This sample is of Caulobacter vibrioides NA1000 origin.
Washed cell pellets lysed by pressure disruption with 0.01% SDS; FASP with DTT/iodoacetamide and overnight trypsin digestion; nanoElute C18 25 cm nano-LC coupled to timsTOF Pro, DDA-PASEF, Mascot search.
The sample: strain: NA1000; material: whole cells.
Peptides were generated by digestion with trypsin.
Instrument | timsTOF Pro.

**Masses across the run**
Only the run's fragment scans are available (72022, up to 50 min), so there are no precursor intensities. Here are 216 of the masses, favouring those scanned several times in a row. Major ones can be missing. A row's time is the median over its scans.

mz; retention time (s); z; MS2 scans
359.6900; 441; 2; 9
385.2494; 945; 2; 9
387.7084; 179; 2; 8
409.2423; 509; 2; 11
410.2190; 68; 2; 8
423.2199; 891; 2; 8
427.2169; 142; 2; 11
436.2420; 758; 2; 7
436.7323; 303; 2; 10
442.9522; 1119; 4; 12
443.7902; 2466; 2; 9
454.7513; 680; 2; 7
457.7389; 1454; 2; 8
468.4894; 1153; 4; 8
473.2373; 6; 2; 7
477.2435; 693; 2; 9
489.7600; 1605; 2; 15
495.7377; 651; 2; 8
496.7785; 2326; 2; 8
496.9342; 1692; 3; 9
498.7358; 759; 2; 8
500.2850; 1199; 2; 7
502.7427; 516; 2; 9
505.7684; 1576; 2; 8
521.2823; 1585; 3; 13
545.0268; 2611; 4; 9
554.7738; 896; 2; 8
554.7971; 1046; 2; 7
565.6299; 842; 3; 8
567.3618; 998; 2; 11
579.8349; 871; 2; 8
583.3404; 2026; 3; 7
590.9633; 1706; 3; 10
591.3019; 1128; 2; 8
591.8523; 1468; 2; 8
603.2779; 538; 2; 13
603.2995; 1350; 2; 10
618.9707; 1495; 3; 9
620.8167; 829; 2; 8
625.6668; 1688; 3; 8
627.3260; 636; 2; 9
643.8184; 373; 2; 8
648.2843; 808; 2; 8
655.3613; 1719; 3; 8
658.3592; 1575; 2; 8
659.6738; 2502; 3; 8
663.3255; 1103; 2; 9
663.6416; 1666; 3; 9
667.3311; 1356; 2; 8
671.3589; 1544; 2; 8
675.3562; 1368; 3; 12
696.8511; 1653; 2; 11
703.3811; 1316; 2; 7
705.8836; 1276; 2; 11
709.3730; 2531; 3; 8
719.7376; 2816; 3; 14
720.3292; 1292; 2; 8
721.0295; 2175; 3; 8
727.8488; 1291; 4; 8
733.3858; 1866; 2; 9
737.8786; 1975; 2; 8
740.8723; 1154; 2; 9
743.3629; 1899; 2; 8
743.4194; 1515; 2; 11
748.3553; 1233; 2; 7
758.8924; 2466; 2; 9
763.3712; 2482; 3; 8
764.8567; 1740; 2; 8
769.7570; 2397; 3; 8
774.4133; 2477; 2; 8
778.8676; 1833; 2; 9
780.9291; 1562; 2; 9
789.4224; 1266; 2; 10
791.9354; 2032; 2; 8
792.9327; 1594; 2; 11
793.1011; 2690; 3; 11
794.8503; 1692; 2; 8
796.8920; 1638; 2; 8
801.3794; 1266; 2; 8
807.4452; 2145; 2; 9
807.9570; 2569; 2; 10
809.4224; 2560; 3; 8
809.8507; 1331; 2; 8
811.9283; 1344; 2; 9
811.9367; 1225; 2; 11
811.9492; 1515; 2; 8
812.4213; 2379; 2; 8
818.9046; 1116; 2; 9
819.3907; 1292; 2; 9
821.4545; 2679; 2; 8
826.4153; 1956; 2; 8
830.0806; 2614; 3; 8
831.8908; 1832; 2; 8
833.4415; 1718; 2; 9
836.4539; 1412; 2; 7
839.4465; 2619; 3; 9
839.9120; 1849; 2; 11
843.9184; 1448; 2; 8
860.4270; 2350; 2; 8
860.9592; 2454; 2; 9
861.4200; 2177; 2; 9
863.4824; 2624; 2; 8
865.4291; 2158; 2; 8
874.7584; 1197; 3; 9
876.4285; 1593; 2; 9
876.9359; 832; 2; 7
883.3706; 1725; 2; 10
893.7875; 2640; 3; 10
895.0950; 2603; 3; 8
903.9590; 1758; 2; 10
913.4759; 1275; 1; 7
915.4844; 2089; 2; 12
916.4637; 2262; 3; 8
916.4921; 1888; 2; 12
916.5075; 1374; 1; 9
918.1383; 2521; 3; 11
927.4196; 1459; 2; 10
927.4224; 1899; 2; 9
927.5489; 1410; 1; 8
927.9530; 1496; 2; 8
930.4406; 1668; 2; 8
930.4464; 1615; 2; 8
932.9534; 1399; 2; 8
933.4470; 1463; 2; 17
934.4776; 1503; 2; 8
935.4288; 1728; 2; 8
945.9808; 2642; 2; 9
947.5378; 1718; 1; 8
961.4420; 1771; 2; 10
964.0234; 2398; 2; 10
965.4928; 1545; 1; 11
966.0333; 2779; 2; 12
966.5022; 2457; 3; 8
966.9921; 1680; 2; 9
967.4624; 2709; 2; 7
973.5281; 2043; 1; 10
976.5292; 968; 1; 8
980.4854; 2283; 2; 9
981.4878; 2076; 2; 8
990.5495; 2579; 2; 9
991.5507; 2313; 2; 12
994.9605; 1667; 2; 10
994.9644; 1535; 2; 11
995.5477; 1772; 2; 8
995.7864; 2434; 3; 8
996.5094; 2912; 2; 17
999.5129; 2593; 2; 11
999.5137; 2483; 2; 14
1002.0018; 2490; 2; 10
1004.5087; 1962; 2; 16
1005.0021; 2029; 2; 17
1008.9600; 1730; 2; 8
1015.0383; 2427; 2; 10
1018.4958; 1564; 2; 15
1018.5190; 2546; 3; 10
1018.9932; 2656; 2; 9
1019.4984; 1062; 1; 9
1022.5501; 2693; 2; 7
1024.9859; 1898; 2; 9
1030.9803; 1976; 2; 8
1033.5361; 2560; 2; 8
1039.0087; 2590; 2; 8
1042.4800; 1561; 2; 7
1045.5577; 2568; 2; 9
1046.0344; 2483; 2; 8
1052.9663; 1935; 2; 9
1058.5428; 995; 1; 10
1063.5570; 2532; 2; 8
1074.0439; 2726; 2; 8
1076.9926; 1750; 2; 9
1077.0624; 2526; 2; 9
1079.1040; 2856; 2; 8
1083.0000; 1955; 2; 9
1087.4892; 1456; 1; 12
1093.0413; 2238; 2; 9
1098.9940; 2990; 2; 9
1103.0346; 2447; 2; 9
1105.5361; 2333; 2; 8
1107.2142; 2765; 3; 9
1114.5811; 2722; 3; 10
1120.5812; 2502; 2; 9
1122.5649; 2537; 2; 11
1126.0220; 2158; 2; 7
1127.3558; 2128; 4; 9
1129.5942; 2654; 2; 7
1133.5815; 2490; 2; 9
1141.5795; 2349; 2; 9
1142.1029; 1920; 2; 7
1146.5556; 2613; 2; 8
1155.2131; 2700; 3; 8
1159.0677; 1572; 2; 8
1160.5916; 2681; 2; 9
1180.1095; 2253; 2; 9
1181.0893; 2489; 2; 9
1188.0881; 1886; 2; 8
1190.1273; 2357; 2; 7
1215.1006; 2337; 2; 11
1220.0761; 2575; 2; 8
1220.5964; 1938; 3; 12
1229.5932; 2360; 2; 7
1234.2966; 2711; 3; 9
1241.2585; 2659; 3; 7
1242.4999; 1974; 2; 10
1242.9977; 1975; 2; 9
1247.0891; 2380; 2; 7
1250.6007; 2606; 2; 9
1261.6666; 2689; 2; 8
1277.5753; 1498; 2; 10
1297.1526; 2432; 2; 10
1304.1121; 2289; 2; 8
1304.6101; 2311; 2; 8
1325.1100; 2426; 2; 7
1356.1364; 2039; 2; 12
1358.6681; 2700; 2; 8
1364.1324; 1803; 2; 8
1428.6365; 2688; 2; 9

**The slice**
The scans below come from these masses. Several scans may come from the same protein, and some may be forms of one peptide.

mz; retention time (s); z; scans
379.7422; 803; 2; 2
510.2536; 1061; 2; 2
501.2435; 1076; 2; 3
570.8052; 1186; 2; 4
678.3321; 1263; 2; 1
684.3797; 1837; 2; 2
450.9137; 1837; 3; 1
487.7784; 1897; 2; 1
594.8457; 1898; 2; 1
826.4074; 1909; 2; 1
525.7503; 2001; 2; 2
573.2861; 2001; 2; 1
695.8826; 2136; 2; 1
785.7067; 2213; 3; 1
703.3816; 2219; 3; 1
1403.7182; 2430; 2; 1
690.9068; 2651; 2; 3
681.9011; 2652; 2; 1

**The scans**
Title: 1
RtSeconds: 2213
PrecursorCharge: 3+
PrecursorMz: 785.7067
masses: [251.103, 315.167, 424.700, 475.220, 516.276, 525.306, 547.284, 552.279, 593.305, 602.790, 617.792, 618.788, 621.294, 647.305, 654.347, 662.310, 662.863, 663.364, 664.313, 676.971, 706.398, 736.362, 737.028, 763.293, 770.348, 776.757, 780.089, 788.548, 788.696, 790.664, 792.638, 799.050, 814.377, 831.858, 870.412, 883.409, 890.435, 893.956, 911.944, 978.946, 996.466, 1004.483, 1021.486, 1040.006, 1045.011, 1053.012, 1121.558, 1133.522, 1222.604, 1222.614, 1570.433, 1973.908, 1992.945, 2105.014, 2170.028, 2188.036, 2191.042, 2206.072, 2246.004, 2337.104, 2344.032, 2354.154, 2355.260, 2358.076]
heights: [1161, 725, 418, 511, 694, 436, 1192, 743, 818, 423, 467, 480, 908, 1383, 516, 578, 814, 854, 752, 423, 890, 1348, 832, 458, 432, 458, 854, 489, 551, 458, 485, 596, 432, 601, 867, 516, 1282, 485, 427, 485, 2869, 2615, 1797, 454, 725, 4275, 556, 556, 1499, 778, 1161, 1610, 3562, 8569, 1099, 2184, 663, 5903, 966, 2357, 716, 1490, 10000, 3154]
Peaks accounted for: 251.103 [y(2)] | 315.167 [VTN internal] | 552.279 [b(12)-H2O(2+)] | 593.305 [b(6)] | 602.790 [b(13)-H2O(2+)] | 617.792 [y(11)(2+)] | 647.305 [y(6)] | 706.398 [b(7)] | 890.435 [y(8)] | 996.466 [b(20)(2+)] | 1004.483 [b(11)-H2O] | 1053.012 [b(21)(2+)] | 1121.558 [b(12)] | 1133.522 [y(10)] | 1222.604 [b(13)] | 1973.908 [b(20)-H2O] | 2105.014 [b(21)] | 2188.036 [b(22)-H2O] | 2206.072 [b(22)]
Peptide call: DAGVIHIDGGSVTNEDKPADLTM
Posterior probability: 0.90
From: Nonspecific lipid-transfer protein (CCNA_02337, A0A0H3CBU0)

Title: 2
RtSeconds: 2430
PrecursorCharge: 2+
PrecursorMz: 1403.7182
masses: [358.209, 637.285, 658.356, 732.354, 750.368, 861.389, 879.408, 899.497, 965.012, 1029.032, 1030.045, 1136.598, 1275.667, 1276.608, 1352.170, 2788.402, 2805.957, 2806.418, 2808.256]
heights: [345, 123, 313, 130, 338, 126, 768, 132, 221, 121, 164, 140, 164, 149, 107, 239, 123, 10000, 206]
Peaks accounted for: 358.209 [y(3)] | 637.285 [b(6)] | 658.356 [y(7)] | 732.354 [b(7)-H2O] | 750.368 [b(7)] | 861.389 [b(8)-H2O] | 879.408 [b(8)] | 899.497 [y(9)] | 1029.032 [y(20)(2+)] | 1275.667 [y(12)] | 2806.418 [parent]
Peptide call: VDSYATLEPQGITGVNYVQITAGAPNK
Posterior probability: 0.90
From: ABC membrane transporter, periplasmic component (CCNA_02405, A0A0H3C9P7)

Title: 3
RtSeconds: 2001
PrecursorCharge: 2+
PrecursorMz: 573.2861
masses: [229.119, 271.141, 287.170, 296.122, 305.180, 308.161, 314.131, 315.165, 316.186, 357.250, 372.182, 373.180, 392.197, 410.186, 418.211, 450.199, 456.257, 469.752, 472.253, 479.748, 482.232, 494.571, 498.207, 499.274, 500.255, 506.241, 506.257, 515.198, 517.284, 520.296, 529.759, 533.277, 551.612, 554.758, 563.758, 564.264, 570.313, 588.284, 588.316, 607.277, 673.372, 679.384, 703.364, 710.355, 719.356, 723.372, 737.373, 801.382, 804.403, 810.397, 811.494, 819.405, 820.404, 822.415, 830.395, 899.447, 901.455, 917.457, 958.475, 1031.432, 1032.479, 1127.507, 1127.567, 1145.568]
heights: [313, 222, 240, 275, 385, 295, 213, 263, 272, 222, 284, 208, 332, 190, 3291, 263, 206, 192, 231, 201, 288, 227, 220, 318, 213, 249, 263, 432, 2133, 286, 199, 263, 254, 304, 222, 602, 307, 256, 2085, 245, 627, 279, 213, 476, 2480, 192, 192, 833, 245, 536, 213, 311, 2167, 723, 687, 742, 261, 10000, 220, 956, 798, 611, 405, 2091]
Peaks accounted for: none made
Peptide call: no peptide assigned

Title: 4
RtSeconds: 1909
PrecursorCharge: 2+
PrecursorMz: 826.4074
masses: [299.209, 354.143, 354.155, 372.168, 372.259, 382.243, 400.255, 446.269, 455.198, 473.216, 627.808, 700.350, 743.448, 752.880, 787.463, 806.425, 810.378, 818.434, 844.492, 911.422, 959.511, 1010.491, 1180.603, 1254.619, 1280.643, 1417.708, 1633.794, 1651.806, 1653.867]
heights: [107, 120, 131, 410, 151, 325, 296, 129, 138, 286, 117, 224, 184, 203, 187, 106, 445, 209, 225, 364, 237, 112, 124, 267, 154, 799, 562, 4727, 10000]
Peaks accounted for: 354.155 [b(3)-H2O] | 372.168 [b(3)] | 446.269 [y(4)] | 455.198 [b(4)-H2O] | 473.216 [b(4)] | 700.350 [y(13)-H2O(2+)] | 752.880 [y(14)(2+)] | 787.463 [y(7)] | 959.511 [y(9)] | 1280.643 [y(12)] | 1417.708 [y(13)] | 1651.806 [parent]
Peptide call: FSHTGYGDEIVAISR
Posterior probability: 0.90
From: Glycosyltransferase (CCNA_01065, A0A0H3C5G2)

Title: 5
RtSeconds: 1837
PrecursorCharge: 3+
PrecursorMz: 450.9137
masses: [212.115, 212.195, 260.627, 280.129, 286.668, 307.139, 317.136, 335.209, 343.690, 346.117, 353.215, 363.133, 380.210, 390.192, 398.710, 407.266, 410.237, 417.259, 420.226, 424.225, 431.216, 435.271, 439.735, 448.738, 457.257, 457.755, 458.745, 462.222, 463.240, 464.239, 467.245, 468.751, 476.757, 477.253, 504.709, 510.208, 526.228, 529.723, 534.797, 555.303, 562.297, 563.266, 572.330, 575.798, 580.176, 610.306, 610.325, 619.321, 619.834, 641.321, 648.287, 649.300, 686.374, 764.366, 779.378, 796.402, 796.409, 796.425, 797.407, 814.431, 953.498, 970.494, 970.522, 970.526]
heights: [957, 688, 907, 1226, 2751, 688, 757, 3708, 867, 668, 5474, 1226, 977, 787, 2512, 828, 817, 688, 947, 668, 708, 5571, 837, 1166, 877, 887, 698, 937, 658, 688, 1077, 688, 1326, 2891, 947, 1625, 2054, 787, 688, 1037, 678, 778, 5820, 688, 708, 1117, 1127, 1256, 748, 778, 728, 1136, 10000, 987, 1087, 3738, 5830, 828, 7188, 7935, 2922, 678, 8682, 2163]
Peaks accounted for: 286.668 [y(4)(2+)] | 343.690 [y(5)(2+)] | 417.259 [y(3)-H2O] | 420.226 [b(5)-H2O] | 435.271 [y(3)] | 448.738 [y(7)-NH3(2+)] | 457.257 [y(7)(2+)] | 457.755 [y(7)(2+) iso1] | 477.253 [y(8)-NH3(2+)] | 555.303 [y(4)-NH3] | 572.330 [y(4)] | 619.321 [y(11)(2+)] | 686.374 [y(5)] | 797.407 [y(6)-NH3] | 814.431 [y(6)] | 953.498 [y(8)-NH3] | 970.522 [y(8)]
Peptide call: LN(-nh3)GIGVQNHFIR
Posterior probability: 0.35
From: Phosphoribosylaminoimidazole-succinocarboxamide synthase 1 (purC1, Q9A5F9), if the peptide is right

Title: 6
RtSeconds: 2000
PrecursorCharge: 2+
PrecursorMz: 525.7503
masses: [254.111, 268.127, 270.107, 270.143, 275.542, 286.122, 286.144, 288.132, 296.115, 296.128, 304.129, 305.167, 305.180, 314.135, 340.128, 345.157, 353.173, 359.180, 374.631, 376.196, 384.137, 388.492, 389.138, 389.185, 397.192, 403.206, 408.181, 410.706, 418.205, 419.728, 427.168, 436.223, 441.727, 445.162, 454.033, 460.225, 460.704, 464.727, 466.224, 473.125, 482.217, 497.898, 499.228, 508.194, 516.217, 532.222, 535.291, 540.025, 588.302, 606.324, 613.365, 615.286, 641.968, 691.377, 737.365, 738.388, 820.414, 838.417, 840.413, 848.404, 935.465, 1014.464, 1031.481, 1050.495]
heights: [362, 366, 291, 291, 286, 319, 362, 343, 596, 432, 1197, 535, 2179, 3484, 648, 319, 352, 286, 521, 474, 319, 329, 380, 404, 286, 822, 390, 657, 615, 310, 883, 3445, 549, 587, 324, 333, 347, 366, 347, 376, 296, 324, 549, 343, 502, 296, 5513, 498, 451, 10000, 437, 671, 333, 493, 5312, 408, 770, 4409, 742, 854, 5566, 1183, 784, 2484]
Peaks accounted for: 286.144 [a(3)] | 296.128 [b(3)-H2O] | 305.180 [y(3)] | 314.135 [b(3)] | 389.185 [VMTG internal] | 410.706 [y(8)-H2O(2+)] | 418.205 [y(4)-H2O] | 427.168 [b(4)-H2O] | 436.223 [y(4)] | 516.217 [b(5)] | 535.291 [y(5)] | 606.324 [y(6)] | 615.286 [b(6)] | 737.365 [y(7)] | 820.414 [y(8)-H2O] | 838.417 [y(8)] | 935.465 [y(9)] | 1050.495 [parent]
Peptide call: DPTMAVMTGK
Posterior probability: 0.99
From: Nonspecific lipid-transfer protein (CCNA_02337, A0A0H3CBU0)

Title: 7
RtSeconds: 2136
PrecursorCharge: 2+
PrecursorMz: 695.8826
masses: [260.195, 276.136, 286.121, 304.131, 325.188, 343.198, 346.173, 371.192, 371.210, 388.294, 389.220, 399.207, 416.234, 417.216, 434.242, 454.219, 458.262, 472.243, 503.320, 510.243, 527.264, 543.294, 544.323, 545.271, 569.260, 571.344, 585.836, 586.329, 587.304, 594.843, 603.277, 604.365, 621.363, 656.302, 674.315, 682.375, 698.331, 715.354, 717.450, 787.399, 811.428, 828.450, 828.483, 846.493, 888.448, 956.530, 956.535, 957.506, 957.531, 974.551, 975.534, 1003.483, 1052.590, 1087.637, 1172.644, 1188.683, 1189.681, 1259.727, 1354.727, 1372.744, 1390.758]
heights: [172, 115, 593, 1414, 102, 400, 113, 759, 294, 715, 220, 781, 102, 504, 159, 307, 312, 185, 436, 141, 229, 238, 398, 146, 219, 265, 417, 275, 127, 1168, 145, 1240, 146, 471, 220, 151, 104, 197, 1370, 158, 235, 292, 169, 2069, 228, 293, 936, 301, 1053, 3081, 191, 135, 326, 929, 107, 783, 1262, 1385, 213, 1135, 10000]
Peaks accounted for: 260.195 [y(2)] | 276.136 [a(3)] | 286.121 [b(3)-H2O] | 304.131 [b(3)] | 325.188 [TIQ-H2O internal] | 343.198 [TIQ internal] | 371.192 [IQE internal] | 388.294 [y(3)] | 389.220 [a(4)] | 399.207 [b(4)-H2O] | 417.216 [b(4)] | 458.262 [LTDK internal] | 472.243 [TIQE internal] | 503.320 [y(4)] | 527.264 [b(5)-H2O] | 544.323 [y(9)(2+)] | 545.271 [b(5)] | 585.836 [y(10)-H2O(2+)] | 586.329 [y(10)-NH3(2+)] | 594.843 [y(10)(2+)] | 604.365 [y(5)] | 621.363 [y(11)-H2O(2+)] | 656.302 [b(6)-H2O] | 674.315 [b(6)] | 717.450 [y(6)] | 787.399 [b(7)] | 828.483 [y(7)-H2O] | 846.493 [y(7)] | 888.448 [b(8)] | 956.535 [y(8)-H2O] | 957.531 [y(8)-NH3] | 974.551 [y(8)] | 1003.483 [b(9)] | 1087.637 [y(9)] | 1188.683 [y(10)] | 1259.727 [y(11)] | 1390.758 [parent]
Peptide call: MATIQELTDKIK
Posterior probability: 0.99
From: Nonspecific lipid-transfer protein (CCNA_02337, A0A0H3CBU0)

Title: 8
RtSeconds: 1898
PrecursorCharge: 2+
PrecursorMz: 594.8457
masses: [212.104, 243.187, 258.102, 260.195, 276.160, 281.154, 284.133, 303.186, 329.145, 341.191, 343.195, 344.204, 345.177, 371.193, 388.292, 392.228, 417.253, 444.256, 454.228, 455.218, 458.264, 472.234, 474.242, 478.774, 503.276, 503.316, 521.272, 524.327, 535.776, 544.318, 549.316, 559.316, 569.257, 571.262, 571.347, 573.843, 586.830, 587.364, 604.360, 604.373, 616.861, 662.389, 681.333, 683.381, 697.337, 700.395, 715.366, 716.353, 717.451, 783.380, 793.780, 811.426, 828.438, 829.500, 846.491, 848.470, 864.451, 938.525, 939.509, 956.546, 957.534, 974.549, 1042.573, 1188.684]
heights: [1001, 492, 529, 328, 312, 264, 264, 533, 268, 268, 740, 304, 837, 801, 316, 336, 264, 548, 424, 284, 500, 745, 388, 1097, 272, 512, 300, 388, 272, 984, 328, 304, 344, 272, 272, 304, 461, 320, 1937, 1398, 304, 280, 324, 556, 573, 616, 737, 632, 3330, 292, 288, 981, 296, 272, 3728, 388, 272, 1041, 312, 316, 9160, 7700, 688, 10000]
Compared with scan 7, the neutral mass is about 202.07 Da lighter. Recurring here: scan 7's y(2), y(3), y(4), y(5), y(6), y(7), y(8) and y(9)(2+). Shifted by that mass: scan 7's b(5) to 343.195 (b(3) here), b(6) to 472.234 (b(4) here).
Peaks accounted for: 260.195 [y(2)] | 343.195 [b(3)] | 345.177 [TDK internal] | 371.193 [IQE internal] | 388.292 [y(3)] | 454.228 [b(4)-H2O] | 455.218 [b(4)-NH3] | 472.234 [b(4)] | 478.774 [y(8)-H2O(2+)] | 503.316 [y(4)] | 544.318 [y(9)(2+)] | 604.373 [y(5)] | 717.451 [y(6)] | 783.380 [b(7)-H2O] | 846.491 [y(7)] | 956.546 [y(8)-H2O] | 957.534 [y(8)-NH3] | 974.549 [y(8)] | 1042.573 [b(9)] | 1188.684 [parent]
Peptide call: TIQELTDKIK
Posterior probability: 0.99
From: Nonspecific lipid-transfer protein (CCNA_02337, A0A0H3CBU0)

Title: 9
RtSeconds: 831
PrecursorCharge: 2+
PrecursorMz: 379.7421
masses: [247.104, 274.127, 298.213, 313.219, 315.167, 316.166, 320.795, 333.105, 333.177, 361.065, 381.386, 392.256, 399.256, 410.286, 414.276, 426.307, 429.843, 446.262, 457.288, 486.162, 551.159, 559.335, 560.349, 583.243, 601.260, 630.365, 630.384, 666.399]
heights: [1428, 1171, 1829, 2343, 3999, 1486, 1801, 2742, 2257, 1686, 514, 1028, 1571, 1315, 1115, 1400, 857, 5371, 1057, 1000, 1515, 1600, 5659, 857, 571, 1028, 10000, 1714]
Peaks accounted for: 298.213 [AIL internal] | 313.219 [b(3)] | 315.167 [y(3)-H2O] | 333.177 [y(3)] | 426.307 [b(4)] | 446.262 [y(4)] | 630.384 [y(6)]
Peptide call: KAILEGK
Posterior probability: 0.98
From: Phosphoribosylaminoimidazole-succinocarboxamide synthase 1 (purC1, Q9A5F9)

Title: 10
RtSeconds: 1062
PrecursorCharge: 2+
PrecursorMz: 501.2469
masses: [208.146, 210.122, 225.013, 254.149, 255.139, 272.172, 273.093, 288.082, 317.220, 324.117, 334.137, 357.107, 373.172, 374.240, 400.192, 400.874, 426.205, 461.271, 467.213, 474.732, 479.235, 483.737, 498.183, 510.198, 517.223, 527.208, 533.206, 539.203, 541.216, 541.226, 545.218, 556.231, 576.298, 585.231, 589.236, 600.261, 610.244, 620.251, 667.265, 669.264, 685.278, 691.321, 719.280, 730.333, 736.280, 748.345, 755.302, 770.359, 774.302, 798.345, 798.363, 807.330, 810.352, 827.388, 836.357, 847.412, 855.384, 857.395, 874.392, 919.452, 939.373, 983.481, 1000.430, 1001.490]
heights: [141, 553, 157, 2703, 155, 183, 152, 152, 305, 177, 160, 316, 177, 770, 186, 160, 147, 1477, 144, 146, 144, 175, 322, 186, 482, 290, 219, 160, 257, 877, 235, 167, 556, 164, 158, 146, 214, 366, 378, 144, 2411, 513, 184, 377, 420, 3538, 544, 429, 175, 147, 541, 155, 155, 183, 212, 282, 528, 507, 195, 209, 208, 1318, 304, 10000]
Peaks accounted for: 254.149 [b(3)] | 288.082 [GDD internal] | 317.220 [y(3)] | 373.172 [DSGL internal] | 374.240 [y(4)] | 461.271 [y(5)] | 541.226 [b(6)] | 576.298 [y(6)] | 610.244 [b(7)-H2O] | 667.265 [b(8)-H2O] | 685.278 [b(8)] | 691.321 [y(7)] | 730.333 [y(8)-H2O] | 748.345 [y(8)] | 798.363 [b(9)] | 827.388 [a(10)] | 847.412 [y(9)] | 855.384 [b(10)] | 1001.490 [parent]
Peptide call: T(-h2o)AVGDDSGLGK
Posterior probability: 0.90
From: Nonspecific lipid-transfer protein (CCNA_02337, A0A0H3CBU0)

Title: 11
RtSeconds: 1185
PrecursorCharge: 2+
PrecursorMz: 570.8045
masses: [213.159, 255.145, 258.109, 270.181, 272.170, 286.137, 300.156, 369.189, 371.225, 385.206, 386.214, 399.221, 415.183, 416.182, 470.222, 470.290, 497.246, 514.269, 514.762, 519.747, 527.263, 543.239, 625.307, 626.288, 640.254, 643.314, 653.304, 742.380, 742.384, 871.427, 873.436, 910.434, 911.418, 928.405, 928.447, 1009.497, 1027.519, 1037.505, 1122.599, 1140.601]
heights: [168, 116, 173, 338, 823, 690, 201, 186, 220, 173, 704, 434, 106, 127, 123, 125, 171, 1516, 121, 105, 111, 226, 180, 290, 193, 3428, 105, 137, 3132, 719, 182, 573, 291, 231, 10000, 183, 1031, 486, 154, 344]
Peaks accounted for: 213.159 [b(2)] | 255.145 [y(2)-NH3] | 258.109 [EQ internal] | 270.181 [b(3)] | 272.170 [y(2)] | 369.189 [y(3)-NH3] | 371.225 [a(4)] | 385.206 [VGEV internal] | 386.214 [y(3)] | 399.221 [b(4)] | 415.183 [GEVE internal] | 497.246 [y(4)-NH3] | 514.269 [y(4)] | 625.307 [y(5)-H2O] | 626.288 [y(5)-NH3] | 643.314 [y(5)] | 742.384 [y(6)] | 871.427 [y(7)] | 910.434 [y(8)-H2O] | 911.418 [y(8)-NH3] | 928.447 [y(8)] | 1009.497 [y(9)-H2O] | 1027.519 [y(9)] | 1140.601 [parent]
Peptide call: LVGEVEQNPR
Posterior probability: 0.99
From: ABC membrane transporter, periplasmic component (CCNA_02405, A0A0H3C9P7)

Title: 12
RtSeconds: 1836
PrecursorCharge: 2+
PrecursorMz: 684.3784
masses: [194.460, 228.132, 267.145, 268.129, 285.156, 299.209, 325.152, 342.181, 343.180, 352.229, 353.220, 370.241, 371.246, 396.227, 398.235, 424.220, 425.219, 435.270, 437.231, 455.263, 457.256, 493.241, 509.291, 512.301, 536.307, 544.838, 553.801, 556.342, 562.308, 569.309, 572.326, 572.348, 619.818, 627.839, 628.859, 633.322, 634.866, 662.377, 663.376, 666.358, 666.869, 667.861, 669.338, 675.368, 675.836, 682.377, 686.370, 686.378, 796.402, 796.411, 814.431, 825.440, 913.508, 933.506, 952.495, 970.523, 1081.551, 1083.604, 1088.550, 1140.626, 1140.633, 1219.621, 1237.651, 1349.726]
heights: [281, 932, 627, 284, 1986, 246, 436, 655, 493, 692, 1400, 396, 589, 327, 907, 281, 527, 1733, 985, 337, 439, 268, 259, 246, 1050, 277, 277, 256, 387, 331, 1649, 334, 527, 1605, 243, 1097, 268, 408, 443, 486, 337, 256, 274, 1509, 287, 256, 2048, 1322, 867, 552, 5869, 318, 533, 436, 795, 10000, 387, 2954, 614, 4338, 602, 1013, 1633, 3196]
Peaks accounted for: 228.132 [b(2)] | 267.145 [b(3)-H2O] | 268.129 [b(3)-NH3] | 285.156 [b(3)] | 398.235 [b(4)] | 435.270 [y(3)] | 455.263 [b(5)] | 457.256 [y(7)(2+)] | 562.308 [y(10)-NH3(2+)] | 572.326 [y(4)] | 627.839 [y(11)(2+)] | 669.338 [y(5)-NH3] | 675.368 [parent-H2O(2+)] | 682.377 [b(7)] | 686.370 [y(5)] | 814.431 [y(6)] | 913.508 [y(7)] | 933.506 [b(9)] | 970.523 [y(8)] | 1083.604 [y(9)] | 1140.626 [y(10)] | 1237.651 [y(11)-NH3]
Peptide call: LNGIGVQNHFIR
Posterior probability: 0.99
From: Phosphoribosylaminoimidazole-succinocarboxamide synthase 1 (purC1, Q9A5F9)

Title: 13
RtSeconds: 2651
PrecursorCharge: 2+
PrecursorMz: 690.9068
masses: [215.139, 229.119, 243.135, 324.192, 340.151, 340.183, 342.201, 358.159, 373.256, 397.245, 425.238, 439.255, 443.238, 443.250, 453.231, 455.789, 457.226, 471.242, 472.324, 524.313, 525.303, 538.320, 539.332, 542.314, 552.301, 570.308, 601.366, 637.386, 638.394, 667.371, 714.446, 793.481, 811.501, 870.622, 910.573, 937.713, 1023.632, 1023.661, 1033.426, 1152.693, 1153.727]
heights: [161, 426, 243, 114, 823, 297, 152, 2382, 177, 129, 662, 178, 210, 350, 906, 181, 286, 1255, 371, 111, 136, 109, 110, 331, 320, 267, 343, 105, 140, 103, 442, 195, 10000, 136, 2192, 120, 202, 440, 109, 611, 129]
Peaks accounted for: 215.139 [EI-CO internal] | 229.119 [b(2)] | 243.135 [EI internal] | 324.192 [VEI-H2O internal] | 340.151 [b(3)-H2O] | 340.183 [PLE internal] | 342.201 [VEI internal] | 358.159 [b(3)] | 373.256 [y(3)] | 397.245 [y(7)-H2O(2+)] | 439.255 [EIVP internal] | 443.250 [a(4)] | 453.231 [b(4)-H2O] | 455.789 [y(8)(2+)] | 471.242 [b(4)] | 472.324 [y(4)] | 538.320 [PLEVV internal] | 542.314 [a(5)] | 552.301 [b(5)-H2O] | 570.308 [b(5)] | 601.366 [y(5)] | 637.386 [PLEVVV internal] | 667.371 [b(6)] | 714.446 [y(6)] | 793.481 [y(7)-H2O] | 811.501 [y(7)] | 910.573 [y(8)] | 1023.661 [y(9)] | 1152.693 [y(10)]
Peptide call: EVEIVPLEVVVR
Posterior probability: 0.99
From: Phosphoribosylaminoimidazole-succinocarboxamide synthase 1 (purC1, Q9A5F9)

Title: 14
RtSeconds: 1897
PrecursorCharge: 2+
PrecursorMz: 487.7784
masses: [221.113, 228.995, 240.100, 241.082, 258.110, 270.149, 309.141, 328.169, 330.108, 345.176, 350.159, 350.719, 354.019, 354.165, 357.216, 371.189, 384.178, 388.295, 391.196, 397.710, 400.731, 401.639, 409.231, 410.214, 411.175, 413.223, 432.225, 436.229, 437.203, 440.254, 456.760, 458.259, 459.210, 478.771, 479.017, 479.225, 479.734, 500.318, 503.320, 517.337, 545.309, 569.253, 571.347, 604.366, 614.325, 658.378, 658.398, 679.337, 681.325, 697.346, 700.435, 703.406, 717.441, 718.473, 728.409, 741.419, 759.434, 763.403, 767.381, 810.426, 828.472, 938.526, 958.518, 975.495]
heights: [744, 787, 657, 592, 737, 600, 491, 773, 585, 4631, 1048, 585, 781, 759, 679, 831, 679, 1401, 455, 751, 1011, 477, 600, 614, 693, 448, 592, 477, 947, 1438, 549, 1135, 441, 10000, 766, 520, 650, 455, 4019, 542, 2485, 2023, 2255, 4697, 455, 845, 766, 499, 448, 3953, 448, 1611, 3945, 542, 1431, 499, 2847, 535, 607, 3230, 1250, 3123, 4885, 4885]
Compared with scan 8, the neutral mass is about 214.13 Da lighter. Shared peaks include that scan's y(3), y(4), y(5) and y(6).
Peaks accounted for: 240.100 [b(2)-H2O] | 241.082 [b(2)-NH3] | 258.110 [b(2)] | 345.176 [TDK internal] | 350.719 [y(6)-NH3(2+)] | 354.165 [b(3)-NH3] | 357.216 [DKI internal] | 371.189 [b(3)] | 388.295 [y(3)] | 458.259 [LTDK internal] | 459.210 [ELTD internal] | 478.771 [parent-H2O(2+)] | 503.320 [y(4)] | 569.253 [b(5)-H2O] | 604.366 [y(5)] | 697.346 [b(6)-H2O] | 700.435 [y(6)-NH3] | 717.441 [y(6)] | 810.426 [b(7)-H2O] | 828.472 [y(7)-H2O]
Peptide call: QELTDKIK
Posterior probability: 0.95
From: Nonspecific lipid-transfer protein (CCNA_02337, A0A0H3CBU0)

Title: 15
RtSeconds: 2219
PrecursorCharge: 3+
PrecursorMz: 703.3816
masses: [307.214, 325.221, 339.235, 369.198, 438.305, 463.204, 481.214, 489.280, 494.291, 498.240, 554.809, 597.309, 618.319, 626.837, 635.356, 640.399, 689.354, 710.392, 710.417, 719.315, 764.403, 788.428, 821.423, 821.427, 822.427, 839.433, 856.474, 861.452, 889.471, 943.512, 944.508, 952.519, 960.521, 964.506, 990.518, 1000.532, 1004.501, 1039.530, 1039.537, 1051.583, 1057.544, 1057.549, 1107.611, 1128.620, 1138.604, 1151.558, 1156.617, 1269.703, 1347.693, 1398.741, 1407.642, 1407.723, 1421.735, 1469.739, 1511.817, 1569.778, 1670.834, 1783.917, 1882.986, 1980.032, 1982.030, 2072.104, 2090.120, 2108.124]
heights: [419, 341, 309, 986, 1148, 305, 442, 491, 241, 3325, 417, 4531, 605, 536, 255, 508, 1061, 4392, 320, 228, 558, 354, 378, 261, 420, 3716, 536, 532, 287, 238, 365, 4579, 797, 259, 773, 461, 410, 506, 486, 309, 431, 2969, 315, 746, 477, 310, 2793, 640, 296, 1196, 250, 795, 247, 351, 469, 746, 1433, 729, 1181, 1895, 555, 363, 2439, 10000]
Peaks accounted for: 307.214 [b(3)-H2O] | 325.221 [b(3)] | 369.198 [y(3)] | 438.305 [b(4)] | 481.214 [y(4)-NH3] | 498.240 [y(4)] | 554.809 [y(10)(2+)] | 597.309 [y(5)] | 618.319 [y(12)-NH3(2+)] | 626.837 [y(12)(2+)] | 635.356 [b(13)(2+)] | 640.399 [b(6)] | 710.392 [y(6)] | 821.427 [y(7)-H2O] | 839.433 [y(7)] | 856.474 [b(8)] | 943.512 [b(9)] | 952.519 [y(8)] | 990.518 [y(19)(2+)] | 1000.532 [b(10)] | 1039.537 [b(11)-H2O] | 1051.583 [y(9)] | 1057.549 [b(11)] | 1128.620 [a(12)] | 1138.604 [b(12)-H2O] | 1156.617 [b(12)] | 1269.703 [b(13)] | 1398.741 [b(14)] | 1511.817 [b(15)] | 1569.778 [y(15)] | 1670.834 [y(16)] | 1783.917 [y(17)] | 1882.986 [y(18)] | 1980.032 [y(19)] | 2108.124 [parent]
Peptide call: KPVITTTDSGGVLELVEHGR
Posterior probability: 0.99
From: Glycosyltransferase (CCNA_01065, A0A0H3C5G2)
Probably co-isolated: GGQTHIGLPVFDTVAEAKDR, charge 3, m/z 704.36; its peaks: 489.280 [y(4)] | 689.354 [y(6)] | 764.403 [b(8)] | 788.428 [y(7)] | 861.452 [b(9)] | 889.471 [y(8)] | 960.521 [b(10)] | 1004.501 [y(9)] | 1151.558 [y(10)] | 1347.693 [y(12)]

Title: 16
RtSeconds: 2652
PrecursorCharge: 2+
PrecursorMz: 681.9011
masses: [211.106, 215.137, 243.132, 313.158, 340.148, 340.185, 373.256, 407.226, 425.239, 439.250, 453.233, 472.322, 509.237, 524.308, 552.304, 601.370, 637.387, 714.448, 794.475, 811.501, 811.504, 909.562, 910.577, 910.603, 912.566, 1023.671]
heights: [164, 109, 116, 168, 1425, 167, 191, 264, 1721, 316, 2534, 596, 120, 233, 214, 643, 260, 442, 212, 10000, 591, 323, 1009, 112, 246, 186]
Against scan 13, the neutral mass is about 18.01 Da lighter. The peaks in common include scan 13's y(3), y(4), y(5), y(6), y(7), y(8) and y(9). Moved by the same mass: scan 13's b(2) to 211.106, b(3) to 340.148, b(4) to 453.233, b(5) to 552.304.
Peaks accounted for: 211.106 [b(2)] | 340.148 [b(3)] | 340.185 [PLE internal] | 373.256 [y(3)] | 425.239 [a(4)] | 453.233 [b(4)] | 472.322 [y(4)] | 524.308 [a(5)] | 552.304 [b(5)] | 601.370 [y(5)] | 637.387 [PLEVVV internal] | 714.448 [y(6)] | 794.475 [y(7)-NH3] | 811.504 [y(7)] | 910.577 [y(8)] | 1023.671 [y(9)]
Peptide call: (pyro)-EVEIVPLEVVVR
Posterior probability: 0.75
From: Phosphoribosylaminoimidazole-succinocarboxamide synthase 1 (purC1, Q9A5F9), if the peptide is right

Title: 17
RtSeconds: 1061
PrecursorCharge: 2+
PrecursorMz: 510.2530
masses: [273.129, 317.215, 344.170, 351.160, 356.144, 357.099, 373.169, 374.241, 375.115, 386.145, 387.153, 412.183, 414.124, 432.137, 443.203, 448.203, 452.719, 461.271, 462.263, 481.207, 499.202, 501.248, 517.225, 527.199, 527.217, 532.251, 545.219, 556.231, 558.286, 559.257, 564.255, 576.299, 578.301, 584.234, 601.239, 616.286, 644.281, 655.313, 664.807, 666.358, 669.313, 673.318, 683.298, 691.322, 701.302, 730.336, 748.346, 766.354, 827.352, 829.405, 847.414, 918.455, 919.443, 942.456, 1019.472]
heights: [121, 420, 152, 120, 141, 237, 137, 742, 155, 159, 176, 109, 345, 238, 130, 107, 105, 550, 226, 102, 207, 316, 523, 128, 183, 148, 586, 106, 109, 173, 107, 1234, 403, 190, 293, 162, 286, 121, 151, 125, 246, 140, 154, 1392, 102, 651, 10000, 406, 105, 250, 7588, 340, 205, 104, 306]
Against scan 10, this peptide measures about 18.01 Da heavier. Recurring here: scan 10's y(3), y(4), y(5), y(6), y(7), y(8) and y(9).
Peaks accounted for: 317.215 [y(3)] | 373.169 [DSGL internal] | 374.241 [y(4)] | 375.115 [GDDS internal] | 387.153 [VGDD internal] | 461.271 [y(5)] | 501.248 [parent-H2O(2+)] | 558.286 [y(6)-H2O] | 576.299 [y(6)] | 673.318 [y(7)-H2O] | 691.322 [y(7)] | 730.336 [y(8)-H2O] | 748.346 [y(8)] | 829.405 [y(9)-H2O] | 847.414 [y(9)] | 918.455 [y(10)]
Peptide call: TAVGDDSGLGK
Posterior probability: 0.99
From: Nonspecific lipid-transfer protein (CCNA_02337, A0A0H3CBU0)

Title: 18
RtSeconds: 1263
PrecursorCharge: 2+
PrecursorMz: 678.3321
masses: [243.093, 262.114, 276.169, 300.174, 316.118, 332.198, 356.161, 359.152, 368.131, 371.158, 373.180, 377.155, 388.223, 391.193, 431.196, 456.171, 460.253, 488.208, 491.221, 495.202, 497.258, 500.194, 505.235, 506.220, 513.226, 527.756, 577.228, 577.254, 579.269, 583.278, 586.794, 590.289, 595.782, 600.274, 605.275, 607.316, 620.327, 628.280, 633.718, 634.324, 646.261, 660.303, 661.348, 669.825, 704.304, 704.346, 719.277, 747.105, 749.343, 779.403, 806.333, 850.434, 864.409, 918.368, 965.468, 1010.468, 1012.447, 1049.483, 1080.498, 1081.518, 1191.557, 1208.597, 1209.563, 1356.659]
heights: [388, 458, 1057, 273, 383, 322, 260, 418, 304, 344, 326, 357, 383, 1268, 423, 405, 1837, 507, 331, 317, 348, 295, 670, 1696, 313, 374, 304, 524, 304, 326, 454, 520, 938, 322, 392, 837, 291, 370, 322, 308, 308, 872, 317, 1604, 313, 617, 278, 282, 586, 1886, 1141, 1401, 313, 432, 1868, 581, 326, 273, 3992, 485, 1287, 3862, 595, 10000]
Peaks accounted for: 276.169 [b(2)] | 359.152 [KDD internal] | 373.180 [b(3)-H2O] | 391.193 [b(3)] | 460.253 [y(4)] | 488.208 [b(4)-H2O] | 506.220 [b(4)] | 577.254 [b(5)] | 590.289 [y(5)-NH3] | 595.782 [y(11)-H2O(2+)] | 605.275 [b(11)(2+)] | 607.316 [y(5)] | 660.303 [b(6)-H2O] | 669.825 [parent-NH3(2+)] | 749.343 [b(7)] | 779.403 [y(7)] | 850.434 [y(8)] | 965.468 [y(9)] | 1010.468 [b(9)] | 1080.498 [y(10)] | 1191.557 [b(11)-H2O] | 1208.597 [y(11)] | 1209.563 [b(11)]
Peptide call: FKDDATAFNAQK
Posterior probability: 0.99
From: Phosphoribosylaminoimidazole-succinocarboxamide synthase 1 (purC1, Q9A5F9)

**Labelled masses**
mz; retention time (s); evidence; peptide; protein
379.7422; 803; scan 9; KAILEGK; purC1
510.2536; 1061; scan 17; TAVGDDSGLGK; Nonspecific lipid-transfer protein (A0A0H3CBU0)
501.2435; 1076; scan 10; T(-h2o)AVGDDSGLGK; Nonspecific lipid-transfer protein (A0A0H3CBU0)
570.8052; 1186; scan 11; LVGEVEQNPR; ABC membrane transporter, periplasmic component (A0A0H3C9P7)
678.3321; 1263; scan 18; FKDDATAFNAQK; purC1
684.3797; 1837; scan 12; LNGIGVQNHFIR; purC1
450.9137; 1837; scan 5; LN(-nh3)GIGVQNHFIR (only a guess); purC1, if the peptide is right
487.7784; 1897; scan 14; QELTDKIK; Nonspecific lipid-transfer protein (A0A0H3CBU0)
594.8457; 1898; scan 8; TIQELTDKIK; Nonspecific lipid-transfer protein (A0A0H3CBU0)
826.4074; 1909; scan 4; FSHTGYGDEIVAISR; Glycosyltransferase (A0A0H3C5G2)
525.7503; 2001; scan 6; DPTMAVMTGK; Nonspecific lipid-transfer protein (A0A0H3CBU0)
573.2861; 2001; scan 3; no label; -
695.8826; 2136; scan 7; MATIQELTDKIK; Nonspecific lipid-transfer protein (A0A0H3CBU0)
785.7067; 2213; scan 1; DAGVIHIDGGSVTNEDKPADLTM; Nonspecific lipid-transfer protein (A0A0H3CBU0)
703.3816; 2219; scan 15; KPVITTTDSGGVLELVEHGR; Glycosyltransferase (A0A0H3C5G2)
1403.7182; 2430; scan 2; VDSYATLEPQGITGVNYVQITAGAPNK; ABC membrane transporter, periplasmic component (A0A0H3C9P7)
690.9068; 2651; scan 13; EVEIVPLEVVVR; purC1
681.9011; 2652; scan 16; (pyro)-EVEIVPLEVVVR (uncertain); purC1, if the peptide is right

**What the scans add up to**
- Scans 1, 6, 7, 8, 10, 14 and 17: 6 peptides of Nonspecific lipid-transfer protein (CCNA_02337, A0A0H3CBU0). These scans cover residues 1-23, 31-53 and 69-78 of its 102 residues.
- Scans 2 and 11: 2 peptides of ABC membrane transporter, periplasmic component (CCNA_02405, A0A0H3C9P7). These scans cover residues 94-120 and 288-297 of its 312 residues.
- Scans 4 and 15: 2 peptides of Glycosyltransferase (CCNA_01065, A0A0H3C5G2). These scans cover residues 164-178 and 273-292 of its 345 residues.
- Scans 9, 12, 13 and 18: 4 peptides of Phosphoribosylaminoimidazole-succinocarboxamide synthase 1 (purC1, Q9A5F9). These scans cover residues 29-47, 62-73 and 84-95 of its 252 residues. Scans 5 and 16 may belong here too.